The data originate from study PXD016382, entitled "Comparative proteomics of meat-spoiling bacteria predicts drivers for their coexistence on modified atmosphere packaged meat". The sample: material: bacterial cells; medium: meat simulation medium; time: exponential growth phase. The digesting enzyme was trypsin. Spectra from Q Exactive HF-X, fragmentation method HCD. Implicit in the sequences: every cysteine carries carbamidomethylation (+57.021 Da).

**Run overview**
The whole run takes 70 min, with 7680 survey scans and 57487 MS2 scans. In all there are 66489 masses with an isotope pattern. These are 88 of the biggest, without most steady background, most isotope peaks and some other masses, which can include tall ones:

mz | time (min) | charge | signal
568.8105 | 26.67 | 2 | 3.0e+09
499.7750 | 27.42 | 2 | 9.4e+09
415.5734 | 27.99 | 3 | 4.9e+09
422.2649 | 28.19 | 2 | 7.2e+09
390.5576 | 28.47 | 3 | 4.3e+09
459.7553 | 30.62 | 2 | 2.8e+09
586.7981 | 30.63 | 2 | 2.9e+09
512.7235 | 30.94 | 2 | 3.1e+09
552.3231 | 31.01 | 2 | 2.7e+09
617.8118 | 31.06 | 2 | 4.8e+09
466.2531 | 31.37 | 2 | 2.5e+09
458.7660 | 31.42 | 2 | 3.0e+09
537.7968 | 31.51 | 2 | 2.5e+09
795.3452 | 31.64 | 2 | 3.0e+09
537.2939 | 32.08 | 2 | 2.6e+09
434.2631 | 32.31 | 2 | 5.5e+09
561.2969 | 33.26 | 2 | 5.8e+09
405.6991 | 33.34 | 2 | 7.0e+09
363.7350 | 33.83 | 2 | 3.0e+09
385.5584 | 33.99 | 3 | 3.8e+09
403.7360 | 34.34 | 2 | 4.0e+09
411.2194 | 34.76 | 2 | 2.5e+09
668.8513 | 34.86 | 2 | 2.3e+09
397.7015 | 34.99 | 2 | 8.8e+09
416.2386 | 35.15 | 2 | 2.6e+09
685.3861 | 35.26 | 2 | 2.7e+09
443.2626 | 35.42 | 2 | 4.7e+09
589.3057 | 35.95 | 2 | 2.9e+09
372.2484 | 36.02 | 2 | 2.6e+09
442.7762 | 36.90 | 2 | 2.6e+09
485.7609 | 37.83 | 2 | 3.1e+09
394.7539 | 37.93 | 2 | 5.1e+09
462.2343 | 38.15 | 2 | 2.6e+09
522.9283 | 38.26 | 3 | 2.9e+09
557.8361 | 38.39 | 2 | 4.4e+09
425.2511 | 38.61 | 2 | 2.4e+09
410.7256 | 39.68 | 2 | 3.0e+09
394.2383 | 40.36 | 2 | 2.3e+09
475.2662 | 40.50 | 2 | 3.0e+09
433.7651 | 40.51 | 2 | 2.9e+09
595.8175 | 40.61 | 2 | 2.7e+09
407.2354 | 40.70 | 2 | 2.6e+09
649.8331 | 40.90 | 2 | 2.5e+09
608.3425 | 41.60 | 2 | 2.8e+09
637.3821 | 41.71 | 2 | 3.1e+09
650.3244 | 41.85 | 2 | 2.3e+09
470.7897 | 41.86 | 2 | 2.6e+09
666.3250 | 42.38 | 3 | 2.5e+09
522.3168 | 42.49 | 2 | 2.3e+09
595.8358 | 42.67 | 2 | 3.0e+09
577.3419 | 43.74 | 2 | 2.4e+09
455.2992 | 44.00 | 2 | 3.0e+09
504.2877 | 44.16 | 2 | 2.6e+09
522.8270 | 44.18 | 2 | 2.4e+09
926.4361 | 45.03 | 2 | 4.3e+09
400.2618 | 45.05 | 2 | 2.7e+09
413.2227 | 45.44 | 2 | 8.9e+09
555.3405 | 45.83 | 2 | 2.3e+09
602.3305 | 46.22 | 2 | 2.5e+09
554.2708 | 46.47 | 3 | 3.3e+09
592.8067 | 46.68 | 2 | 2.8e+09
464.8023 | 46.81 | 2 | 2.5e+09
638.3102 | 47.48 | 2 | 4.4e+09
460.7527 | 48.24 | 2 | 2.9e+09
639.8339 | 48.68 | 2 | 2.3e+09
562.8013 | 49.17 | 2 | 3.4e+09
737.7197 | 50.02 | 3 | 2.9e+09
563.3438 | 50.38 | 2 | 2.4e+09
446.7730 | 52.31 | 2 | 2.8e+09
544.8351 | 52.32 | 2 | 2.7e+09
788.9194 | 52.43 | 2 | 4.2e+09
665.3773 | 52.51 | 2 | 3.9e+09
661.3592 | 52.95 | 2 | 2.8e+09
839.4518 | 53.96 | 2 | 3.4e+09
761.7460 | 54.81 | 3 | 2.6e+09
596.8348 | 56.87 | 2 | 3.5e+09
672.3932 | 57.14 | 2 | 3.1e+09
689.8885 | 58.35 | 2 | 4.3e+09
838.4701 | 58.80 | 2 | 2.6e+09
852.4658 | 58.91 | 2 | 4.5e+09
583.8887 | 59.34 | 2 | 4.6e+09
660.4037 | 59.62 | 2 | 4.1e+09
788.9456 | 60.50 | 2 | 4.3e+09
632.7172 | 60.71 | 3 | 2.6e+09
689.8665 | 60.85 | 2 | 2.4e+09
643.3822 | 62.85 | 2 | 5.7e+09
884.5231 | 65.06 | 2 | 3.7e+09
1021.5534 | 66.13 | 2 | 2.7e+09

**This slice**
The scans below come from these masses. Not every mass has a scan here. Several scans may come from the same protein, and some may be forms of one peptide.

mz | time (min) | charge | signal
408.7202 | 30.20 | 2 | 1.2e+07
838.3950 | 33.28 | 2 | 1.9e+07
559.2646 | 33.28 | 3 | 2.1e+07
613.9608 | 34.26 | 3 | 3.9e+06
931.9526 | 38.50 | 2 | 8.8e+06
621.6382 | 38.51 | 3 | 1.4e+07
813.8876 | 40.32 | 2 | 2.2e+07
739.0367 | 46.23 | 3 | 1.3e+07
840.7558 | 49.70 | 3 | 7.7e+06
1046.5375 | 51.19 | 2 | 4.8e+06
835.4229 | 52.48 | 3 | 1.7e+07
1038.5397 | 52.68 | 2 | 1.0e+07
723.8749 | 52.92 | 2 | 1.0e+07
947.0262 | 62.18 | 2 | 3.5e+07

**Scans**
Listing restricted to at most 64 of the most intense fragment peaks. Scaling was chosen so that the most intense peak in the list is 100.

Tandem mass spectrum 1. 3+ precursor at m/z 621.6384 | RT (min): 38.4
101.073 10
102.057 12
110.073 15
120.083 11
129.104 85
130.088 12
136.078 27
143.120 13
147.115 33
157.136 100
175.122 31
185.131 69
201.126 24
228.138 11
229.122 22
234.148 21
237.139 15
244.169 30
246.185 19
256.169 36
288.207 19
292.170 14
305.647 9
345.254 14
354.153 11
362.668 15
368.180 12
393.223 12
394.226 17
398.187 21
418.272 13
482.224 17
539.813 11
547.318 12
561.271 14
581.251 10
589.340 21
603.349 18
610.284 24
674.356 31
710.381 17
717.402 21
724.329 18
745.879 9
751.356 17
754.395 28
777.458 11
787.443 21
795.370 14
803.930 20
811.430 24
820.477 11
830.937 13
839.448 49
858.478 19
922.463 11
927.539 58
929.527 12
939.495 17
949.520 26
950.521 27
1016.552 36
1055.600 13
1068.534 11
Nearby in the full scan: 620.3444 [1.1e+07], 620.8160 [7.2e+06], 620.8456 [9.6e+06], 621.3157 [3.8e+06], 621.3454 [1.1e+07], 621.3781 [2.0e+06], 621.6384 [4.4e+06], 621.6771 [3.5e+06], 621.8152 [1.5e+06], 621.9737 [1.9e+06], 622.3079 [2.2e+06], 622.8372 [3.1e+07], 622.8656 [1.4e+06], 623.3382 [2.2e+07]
Matched peaks:
y1 147.115
y2 234.148
y4 418.272
y5 547.318
y6 710.381
y7 811.430
y8 939.495
y9 1068.534
b2 237.139
b3 368.180
b4 482.224
b5 610.284
b5++ 305.647
b6 724.329
b6++ 362.668
b7 795.370
b7++ 398.187
y1-H2O 129.104
y1-NH3 130.088
y4-NH3++ 201.126
y8-NH3 922.463
b6-NH3++ 354.153
immonium Q 101.073
immonium E 102.057
immonium H 110.073
immonium Y 136.078
Suggested sequence: HVMNQNAEQTYEALSK (prob. 99%)
Protein: Chaperone protein ClpB (clpB, A0A1D2LWE4)

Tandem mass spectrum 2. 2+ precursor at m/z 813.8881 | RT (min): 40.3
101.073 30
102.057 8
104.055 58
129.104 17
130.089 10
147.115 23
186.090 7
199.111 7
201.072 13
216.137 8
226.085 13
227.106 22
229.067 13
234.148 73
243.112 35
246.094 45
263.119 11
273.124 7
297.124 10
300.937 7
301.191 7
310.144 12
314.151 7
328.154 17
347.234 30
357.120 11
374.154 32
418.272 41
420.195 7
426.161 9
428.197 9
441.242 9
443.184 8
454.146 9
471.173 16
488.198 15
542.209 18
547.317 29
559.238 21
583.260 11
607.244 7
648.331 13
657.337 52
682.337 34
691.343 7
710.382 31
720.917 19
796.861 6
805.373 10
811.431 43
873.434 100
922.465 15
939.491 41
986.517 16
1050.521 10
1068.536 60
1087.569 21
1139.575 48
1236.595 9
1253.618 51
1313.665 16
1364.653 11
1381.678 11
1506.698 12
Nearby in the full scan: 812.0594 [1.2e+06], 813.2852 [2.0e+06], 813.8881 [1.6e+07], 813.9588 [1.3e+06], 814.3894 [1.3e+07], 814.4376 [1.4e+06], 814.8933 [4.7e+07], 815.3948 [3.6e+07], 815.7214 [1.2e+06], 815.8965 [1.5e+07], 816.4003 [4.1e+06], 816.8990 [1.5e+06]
Compared with scan 1, this peptide measures about 236.13 Da lighter. Shared peaks include scan 1's y1, y2, y4, y5, y6, y7, y8 and y9. Shifted by that mass: scan 1's b4 to 246.094 (b2 here), b5 to 374.154 (b3 here), b6 to 488.198 (b4 here), b7 to 559.238 (b5 here).
Matched peaks:
y1 147.115
y2 234.148
y3 347.234
y4 418.272
y5 547.317
y6 710.382
y7 811.431
y8 939.491
y9 1068.536
y10 1139.575
y11 1253.618
y12 1381.678
y12++ 691.343
b2 246.094
b3 374.154
b4 488.198
b5 559.238
y1-H2O 129.104
y1-NH3 130.089
y2-H2O 216.137
y8-NH3 922.465
y9-H2O 1050.521
y11-NH3 1236.595
y12-NH3 1364.653
y12-H2O++ 682.337
b2-NH3 229.067
b4-NH3 471.173
b5-NH3 542.209
p-NH3++ 805.373
internal NA 186.090
internal NQ 243.112
internal QNA 314.151
internal NQNA 428.197
immonium Q 101.073
immonium E 102.057
immonium M 104.055
Suggested sequence: MNQNAEQTYEALSK (prob. 99%)
Protein: Chaperone protein ClpB (clpB, A0A1D2LWE4)

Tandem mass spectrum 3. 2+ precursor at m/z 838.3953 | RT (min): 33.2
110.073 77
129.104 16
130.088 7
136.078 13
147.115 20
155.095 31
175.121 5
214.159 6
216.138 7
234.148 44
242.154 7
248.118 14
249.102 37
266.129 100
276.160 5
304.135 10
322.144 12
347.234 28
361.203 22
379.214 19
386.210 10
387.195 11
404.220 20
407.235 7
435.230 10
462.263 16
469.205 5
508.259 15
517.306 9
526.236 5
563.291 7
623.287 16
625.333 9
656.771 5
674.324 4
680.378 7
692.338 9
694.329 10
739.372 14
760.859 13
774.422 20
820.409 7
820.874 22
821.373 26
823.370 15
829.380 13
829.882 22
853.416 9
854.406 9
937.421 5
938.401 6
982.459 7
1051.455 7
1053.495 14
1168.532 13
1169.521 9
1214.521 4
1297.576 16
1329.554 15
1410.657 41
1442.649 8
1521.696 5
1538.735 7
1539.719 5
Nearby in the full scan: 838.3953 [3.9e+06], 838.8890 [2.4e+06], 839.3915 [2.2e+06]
Matched peaks:
y1 147.115
y2 234.148
y3 347.234
y4 462.263
y5 625.333
y6 739.372
y7 853.416
y8 982.459
y9 1053.495
y10 1168.532
y11 1297.576
y12 1410.657
b2 266.129
b3 379.214
b4 508.259
b5 623.287
b6 694.329
b7 823.370
b8 937.421
b9 1051.455
b9++ 526.236
b10 1214.521
b11 1329.554
b12 1442.649
y1-H2O 129.104
y1-NH3 130.088
y2-H2O 216.138
y13-NH3 1521.696
y13-H2O++ 760.859
b2-H2O 248.118
b2-NH3 249.102
b3-H2O 361.203
b11-NH3++ 656.771
p-H2O++ 829.380
p-NH3++ 829.882
internal QL-CO 214.159
internal QL 242.154
immonium H 110.073
immonium Y 136.078
Suggested sequence: HQLEDAENNYDLSK (prob. 99%)
Protein: Chaperone protein ClpB (clpB, A0A1D2LWE4)

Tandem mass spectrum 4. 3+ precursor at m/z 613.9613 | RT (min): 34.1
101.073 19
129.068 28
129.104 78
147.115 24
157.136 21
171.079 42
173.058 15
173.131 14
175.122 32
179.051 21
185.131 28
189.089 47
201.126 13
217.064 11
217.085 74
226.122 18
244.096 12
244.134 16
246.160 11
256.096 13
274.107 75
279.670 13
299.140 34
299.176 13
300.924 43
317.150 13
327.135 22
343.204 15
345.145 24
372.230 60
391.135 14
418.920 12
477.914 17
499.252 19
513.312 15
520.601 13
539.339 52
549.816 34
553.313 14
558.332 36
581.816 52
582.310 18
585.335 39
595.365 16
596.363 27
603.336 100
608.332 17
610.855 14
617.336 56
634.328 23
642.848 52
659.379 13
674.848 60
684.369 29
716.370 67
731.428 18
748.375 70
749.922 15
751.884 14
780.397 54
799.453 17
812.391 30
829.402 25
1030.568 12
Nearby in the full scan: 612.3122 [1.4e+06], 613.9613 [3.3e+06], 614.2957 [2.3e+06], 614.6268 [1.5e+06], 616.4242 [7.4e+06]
Matched peaks:
y1 175.122
y2 246.160
y10++ 581.816
y11++ 617.336
y12++ 674.848
y13++ 748.375
y15++ 812.391
b2 217.085
b3 274.107
b4 345.145
y13-CH4SO++ 716.370
y15-CH4SO++ 780.397
b3-H2O 256.096
b4-H2O 327.135
a2 189.089
a4 317.150
internal DGA 244.096
internal DGAM[Oxidation] 391.135
Suggested sequence: TDGAM[Oxidation]DAGNM[Dioxidation]LKPMLAR (prob. 40%); else TDGAM[Oxidation]DAGNMLKPM[Dioxidation]LAR (prob. 30%); else TDGAMDAGNM[Dioxidation]LKPM[Oxidation]LAR (prob. 15%)
Protein: Chaperone protein ClpB (clpB, A0A1D2LWE4)

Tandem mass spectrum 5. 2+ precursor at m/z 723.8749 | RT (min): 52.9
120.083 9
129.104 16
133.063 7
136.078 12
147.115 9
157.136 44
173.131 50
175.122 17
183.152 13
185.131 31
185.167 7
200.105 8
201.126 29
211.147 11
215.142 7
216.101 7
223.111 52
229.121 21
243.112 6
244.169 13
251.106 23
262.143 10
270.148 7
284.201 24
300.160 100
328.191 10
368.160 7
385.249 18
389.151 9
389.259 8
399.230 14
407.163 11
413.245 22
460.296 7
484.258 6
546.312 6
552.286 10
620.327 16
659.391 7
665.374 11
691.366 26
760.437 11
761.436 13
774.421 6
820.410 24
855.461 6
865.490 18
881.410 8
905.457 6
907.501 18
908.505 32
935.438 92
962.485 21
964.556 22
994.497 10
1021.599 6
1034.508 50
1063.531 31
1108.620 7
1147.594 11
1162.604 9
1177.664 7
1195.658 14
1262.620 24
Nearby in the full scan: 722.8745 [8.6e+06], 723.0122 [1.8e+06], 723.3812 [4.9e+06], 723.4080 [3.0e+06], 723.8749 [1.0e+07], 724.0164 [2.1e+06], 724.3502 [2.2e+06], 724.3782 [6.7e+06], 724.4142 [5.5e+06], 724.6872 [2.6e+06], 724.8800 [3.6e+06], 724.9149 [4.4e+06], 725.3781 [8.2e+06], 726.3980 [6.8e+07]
Matched peaks:
y1 175.122
y3 389.259
y4 460.296
y5 620.327
y6 691.366
y7 820.410
y8 935.438
y9 1034.508
y10 1147.594
y11 1262.620
b2 185.131
b3 300.160
b4 413.245
a2 157.136
a4 385.249
internal DLV 328.191
Suggested sequence: AIDLVDEACATIR (prob. 99%)
Protein: Chaperone protein ClpB (clpB, A0A1D2LWE4)
Apparently also in the isolation window: LGIVTGMDLAQATR (2+, m/z 723.41): b3 284.201, y6 659.391, y7 774.421, y8 905.457, y9 962.485, y10 1063.531, y11 1162.604

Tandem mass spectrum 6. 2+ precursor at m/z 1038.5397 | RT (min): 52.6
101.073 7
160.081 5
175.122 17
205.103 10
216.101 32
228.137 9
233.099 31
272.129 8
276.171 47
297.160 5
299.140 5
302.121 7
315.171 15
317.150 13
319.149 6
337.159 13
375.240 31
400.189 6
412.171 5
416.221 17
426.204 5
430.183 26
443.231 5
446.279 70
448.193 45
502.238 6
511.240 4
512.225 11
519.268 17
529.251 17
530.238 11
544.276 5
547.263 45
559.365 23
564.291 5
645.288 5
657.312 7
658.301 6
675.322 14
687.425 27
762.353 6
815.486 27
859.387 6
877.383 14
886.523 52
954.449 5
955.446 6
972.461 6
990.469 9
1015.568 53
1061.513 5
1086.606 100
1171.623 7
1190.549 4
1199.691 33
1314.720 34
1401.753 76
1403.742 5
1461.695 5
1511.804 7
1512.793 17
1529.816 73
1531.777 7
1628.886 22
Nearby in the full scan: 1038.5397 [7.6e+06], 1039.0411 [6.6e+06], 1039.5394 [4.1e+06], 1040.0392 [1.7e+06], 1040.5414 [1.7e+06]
Matched peaks:
y1 175.122
y2 276.171
y3 375.240
y4 446.279
y5 559.365
y6 687.425
y7 815.486
y8 886.523
y9 1015.568
y10 1086.606
y11 1199.691
y12 1314.720
y13 1401.753
y14 1529.816
y15 1628.886
b2 233.099
b4 448.193
b5 547.263
b6 675.322
b7 762.353
b8 877.383
b9 990.469
b10 1061.513
b11 1190.549
y14-H2O 1511.804
y14-NH3 1512.793
b3-H2O 302.121
b4-H2O 430.183
b5-H2O 529.251
b5-NH3 530.238
b6-H2O 657.312
b6-NH3 658.301
b9-H2O 972.461
a2 205.103
a5 519.268
internal SQ 216.101
internal QV 228.137
internal AEA 272.129
internal SQV-H2O 297.160
internal TSQ-H2O 299.140
internal SQV 315.171
internal TSQ 317.150
internal AEAQ 400.189
internal TSQV 416.221
internal SQVQ 443.231
immonium Q 101.073
Suggested sequence: MTSQVQSDIAEAQQIAVTR (prob. 99%)
Protein: Chaperone protein ClpB (clpB, A0A1D2LWE4)

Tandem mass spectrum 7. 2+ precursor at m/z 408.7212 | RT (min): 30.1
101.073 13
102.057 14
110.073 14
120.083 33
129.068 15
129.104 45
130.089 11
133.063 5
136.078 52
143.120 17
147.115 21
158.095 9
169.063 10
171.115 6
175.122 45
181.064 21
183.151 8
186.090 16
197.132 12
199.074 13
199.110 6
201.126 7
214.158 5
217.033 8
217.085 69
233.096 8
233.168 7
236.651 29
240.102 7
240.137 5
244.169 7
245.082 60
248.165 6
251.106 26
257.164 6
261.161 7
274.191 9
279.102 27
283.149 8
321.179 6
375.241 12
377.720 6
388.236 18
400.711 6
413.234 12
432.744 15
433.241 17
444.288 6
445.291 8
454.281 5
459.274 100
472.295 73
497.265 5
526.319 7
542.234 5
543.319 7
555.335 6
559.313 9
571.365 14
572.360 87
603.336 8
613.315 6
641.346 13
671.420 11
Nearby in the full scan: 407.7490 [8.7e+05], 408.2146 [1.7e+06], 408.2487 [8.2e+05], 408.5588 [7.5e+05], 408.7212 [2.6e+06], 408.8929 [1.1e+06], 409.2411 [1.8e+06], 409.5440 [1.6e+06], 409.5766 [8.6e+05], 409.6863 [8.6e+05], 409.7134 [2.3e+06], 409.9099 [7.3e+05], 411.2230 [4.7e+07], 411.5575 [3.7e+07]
Matched peaks:
y1 175.122
y2 274.191
y3 388.236
y4 459.274
y5 572.360
b2 245.082
y1-NH3 158.095
y2-NH3 257.164
y5-NH3 555.335
a2 217.085
immonium E 102.057
Suggested sequence: DEIANVR (prob. 99%)
Protein: Chaperone protein ClpB (clpB, A0A1D2LWE4)

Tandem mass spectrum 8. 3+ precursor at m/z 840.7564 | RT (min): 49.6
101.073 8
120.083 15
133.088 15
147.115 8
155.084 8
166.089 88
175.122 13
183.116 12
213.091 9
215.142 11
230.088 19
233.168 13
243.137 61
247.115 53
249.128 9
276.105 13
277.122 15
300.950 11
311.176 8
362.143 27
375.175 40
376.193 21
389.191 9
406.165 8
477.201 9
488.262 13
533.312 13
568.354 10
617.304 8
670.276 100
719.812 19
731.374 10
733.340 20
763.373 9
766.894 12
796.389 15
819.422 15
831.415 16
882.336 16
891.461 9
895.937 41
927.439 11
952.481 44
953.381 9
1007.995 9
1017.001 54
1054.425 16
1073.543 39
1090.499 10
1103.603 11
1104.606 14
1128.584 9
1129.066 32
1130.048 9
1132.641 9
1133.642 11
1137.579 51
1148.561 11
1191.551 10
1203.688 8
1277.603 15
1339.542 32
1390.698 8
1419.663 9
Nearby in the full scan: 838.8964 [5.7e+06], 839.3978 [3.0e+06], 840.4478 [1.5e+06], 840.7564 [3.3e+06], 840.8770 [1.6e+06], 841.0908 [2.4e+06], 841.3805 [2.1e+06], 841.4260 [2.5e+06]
Matched peaks:
y1 175.122
y5 533.312
y7 763.373
y8 891.461
y10 1148.561
y11 1277.603
y12 1390.698
y13++ 731.374
y14++ 766.894
y15++ 831.415
y16++ 895.937
y17++ 952.481
y18++ 1017.001
y19++ 1073.543
y20++ 1137.579
b2 247.115
b3 375.175
b4 488.262
b5 617.304
y18-H2O++ 1007.995
y20-NH3++ 1129.066
b2-CH4SO 183.116
b3-CH4SO 311.176
p-CH4SO+++ 819.422
internal M[Oxidation]QL 389.191
immonium Q 101.073
Suggested sequence: VM[Oxidation]QLEIEEAALEQEKDDVSATR (prob. 99%)
Protein: Chaperone protein ClpB (clpB, A0A1D2LWE4)

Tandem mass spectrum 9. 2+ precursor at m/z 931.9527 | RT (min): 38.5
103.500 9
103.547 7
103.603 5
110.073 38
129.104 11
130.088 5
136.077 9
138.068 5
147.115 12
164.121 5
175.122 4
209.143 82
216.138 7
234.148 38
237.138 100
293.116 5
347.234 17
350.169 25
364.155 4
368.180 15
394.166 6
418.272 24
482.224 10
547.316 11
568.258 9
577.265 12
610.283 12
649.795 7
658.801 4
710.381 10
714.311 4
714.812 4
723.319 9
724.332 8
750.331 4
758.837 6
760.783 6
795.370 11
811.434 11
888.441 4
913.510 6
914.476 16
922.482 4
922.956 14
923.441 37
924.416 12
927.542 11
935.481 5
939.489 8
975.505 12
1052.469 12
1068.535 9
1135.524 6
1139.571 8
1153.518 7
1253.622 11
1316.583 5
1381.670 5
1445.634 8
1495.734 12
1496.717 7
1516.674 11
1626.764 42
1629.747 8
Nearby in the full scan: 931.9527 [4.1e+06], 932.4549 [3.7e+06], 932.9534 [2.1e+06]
The same neutral mass as scan 1, in a different charge state and at about the same time. Shared peaks include scan 1's y1, y2, y4, y5, y6, y7, y8 and y9.
Matched peaks:
y1 147.115
y2 234.148
y3 347.234
y4 418.272
y5 547.316
y6 710.381
y7 811.434
y8 939.489
y9 1068.535
y10 1139.571
y11 1253.622
y12 1381.670
y13 1495.734
y14 1626.764
b2 237.138
b3 368.180
b4 482.224
b5 610.283
b6 724.332
b7 795.370
b8 924.416
b9 1052.469
b10 1153.518
b10++ 577.265
b11 1316.583
b11++ 658.801
b12 1445.634
b12++ 723.319
b13 1516.674
b13++ 758.837
b14 1629.747
y1-H2O 129.104
y1-NH3 130.088
y2-H2O 216.138
b3-H2O 350.169
b10-H2O 1135.524
b10-H2O++ 568.258
b11-H2O++ 649.795
b12-H2O++ 714.311
b12-NH3++ 714.812
b13-NH3++ 750.331
a2 209.143
p-H2O++ 922.956
p-NH3++ 923.441
internal YE 293.116
internal YEA 364.155
internal TYE 394.166
immonium H 110.073
immonium Y 136.077
Suggested sequence: HVMNQNAEQTYEALSK (prob. 99%)
Protein: Chaperone protein ClpB (clpB, A0A1D2LWE4)

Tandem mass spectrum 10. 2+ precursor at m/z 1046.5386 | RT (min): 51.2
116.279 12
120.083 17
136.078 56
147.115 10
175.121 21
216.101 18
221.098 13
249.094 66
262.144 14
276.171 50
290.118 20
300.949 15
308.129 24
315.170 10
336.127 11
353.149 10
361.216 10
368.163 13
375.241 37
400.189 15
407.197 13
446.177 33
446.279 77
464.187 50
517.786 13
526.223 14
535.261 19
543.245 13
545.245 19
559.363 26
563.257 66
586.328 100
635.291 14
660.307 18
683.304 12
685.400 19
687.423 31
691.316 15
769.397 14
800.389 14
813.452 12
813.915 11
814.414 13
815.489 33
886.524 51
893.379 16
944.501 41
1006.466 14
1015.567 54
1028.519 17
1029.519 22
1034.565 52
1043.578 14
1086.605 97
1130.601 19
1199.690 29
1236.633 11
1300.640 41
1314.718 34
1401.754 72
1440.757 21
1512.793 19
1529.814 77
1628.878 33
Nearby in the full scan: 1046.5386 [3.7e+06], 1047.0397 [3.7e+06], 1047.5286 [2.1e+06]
Relative to scan 6, the neutral mass is about 16.00 Da heavier. Recurring here: that scan's y8, y9, y10, y11, y12, y13, y14 and y15. Shifted by that mass: scan 6's b2 to 249.094, b4 to 464.187, b5 to 563.257, b6 to 691.316, b8 to 893.379.
Matched peaks:
y1 175.121
y2 276.171
y3 375.241
y4 446.279
y5 559.363
y6 687.423
y7 815.489
y8 886.524
y9 1015.567
y10 1086.605
y11 1199.690
y12 1314.718
y13 1401.754
y14 1529.814
y15 1628.878
b2 249.094
b3 336.127
b4 464.187
b5 563.257
b6 691.316
b8 893.379
b9 1006.466
y14-NH3 1512.793
b4-CH4SO 400.189
b4-H2O 446.177
b5-H2O 545.245
a2 221.098
a3 308.129
a5 535.261
internal SQ 216.101
internal SQV 315.170
Suggested sequence: M[Oxidation]TSQVQSDIAEAQQIAVTR (prob. 99%)
Protein: Chaperone protein ClpB (clpB, A0A1D2LWE4)

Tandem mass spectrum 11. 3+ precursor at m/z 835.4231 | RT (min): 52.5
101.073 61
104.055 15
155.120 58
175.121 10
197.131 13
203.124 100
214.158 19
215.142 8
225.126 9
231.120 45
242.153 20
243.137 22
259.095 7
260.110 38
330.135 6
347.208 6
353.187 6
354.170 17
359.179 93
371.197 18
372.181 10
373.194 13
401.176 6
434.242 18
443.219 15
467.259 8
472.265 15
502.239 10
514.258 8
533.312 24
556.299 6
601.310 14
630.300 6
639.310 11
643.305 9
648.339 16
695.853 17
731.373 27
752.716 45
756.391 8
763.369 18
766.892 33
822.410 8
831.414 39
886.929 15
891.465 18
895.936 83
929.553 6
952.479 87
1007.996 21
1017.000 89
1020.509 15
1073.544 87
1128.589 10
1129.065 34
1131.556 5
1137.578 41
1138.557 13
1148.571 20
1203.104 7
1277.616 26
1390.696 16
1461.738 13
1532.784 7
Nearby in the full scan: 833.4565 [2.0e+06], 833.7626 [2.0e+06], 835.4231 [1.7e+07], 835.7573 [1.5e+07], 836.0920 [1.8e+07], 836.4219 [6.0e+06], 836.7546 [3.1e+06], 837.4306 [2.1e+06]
Compared with scan 8, the neutral mass is about 16.00 Da lighter. Shared peaks include scan 8's y13++, y14++, y15++, y16++, y17++, y18++, y19++ and y20++. Moved by the same mass: scan 8's b2 to 231.120, b3 to 359.179, b4 to 472.265, b5 to 601.310.
Matched peaks:
y1 175.121
y3 347.208
y4 434.242
y5 533.312
y6 648.339
y7 763.369
y8 891.465
y9 1020.509
y10 1148.571
y11 1277.616
y11++ 639.310
y12 1390.696
y12++ 695.853
y13 1461.738
y13++ 731.373
y14 1532.784
y14++ 766.892
y15++ 831.414
y16++ 895.936
y17++ 952.479
y18++ 1017.000
y19++ 1073.544
y20++ 1137.578
y21++ 1203.104
b2 231.120
b3 359.179
b4 472.265
b5 601.310
y11-H2O++ 630.300
y15-H2O++ 822.410
y16-H2O++ 886.929
y18-H2O++ 1007.996
y20-NH3++ 1129.065
a2 203.124
internal QL-CO 214.158
internal LE-CO 215.142
internal LE-H2O 225.126
internal QL 242.153
internal LE 243.137
internal EE 259.095
internal MQ 260.110
internal EEA 330.135
internal QLE-H2O 353.187
internal EIE-H2O 354.170
internal QLE 371.197
internal EIE 372.181
internal MQL 373.194
internal IEEA 443.219
internal MQLE 502.239
immonium Q 101.073
immonium M 104.055
Suggested sequence: VMQLEIEEAALEQEKDDVSATR (prob. 99%)
Protein: Chaperone protein ClpB (clpB, A0A1D2LWE4)

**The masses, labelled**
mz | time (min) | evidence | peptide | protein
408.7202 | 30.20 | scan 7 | DEIANVR | clpB
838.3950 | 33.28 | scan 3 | HQLEDAENNYDLSK | clpB
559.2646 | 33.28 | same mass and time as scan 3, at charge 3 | HQLEDAENNYDLSK | clpB
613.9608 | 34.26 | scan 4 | TDGAM[Oxidation]DAGNM[Dioxidation]LKPMLAR (site uncertain) | clpB
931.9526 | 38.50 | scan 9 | HVMNQNAEQTYEALSK | clpB
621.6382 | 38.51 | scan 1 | HVMNQNAEQTYEALSK | clpB
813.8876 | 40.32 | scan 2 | MNQNAEQTYEALSK | clpB
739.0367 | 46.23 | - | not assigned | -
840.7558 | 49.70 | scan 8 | VM[Oxidation]QLEIEEAALEQEKDDVSATR | clpB
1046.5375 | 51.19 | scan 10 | M[Oxidation]TSQVQSDIAEAQQIAVTR | clpB
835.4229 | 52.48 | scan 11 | VMQLEIEEAALEQEKDDVSATR | clpB
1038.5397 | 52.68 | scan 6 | MTSQVQSDIAEAQQIAVTR | clpB
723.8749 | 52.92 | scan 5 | AIDLVDEACATIR | clpB
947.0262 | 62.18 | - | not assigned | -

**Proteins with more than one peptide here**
- Scans 1, 2, 3, 4, 5, 6, 7, 8, 9, 10 and 11: 8 peptides of Chaperone protein ClpB (clpB, A0A1D2LWE4). These scans cover residues 6-24, 147-162, 288-304, 389-401, 418-439, 466-472 and 483-496 of its 862 residues.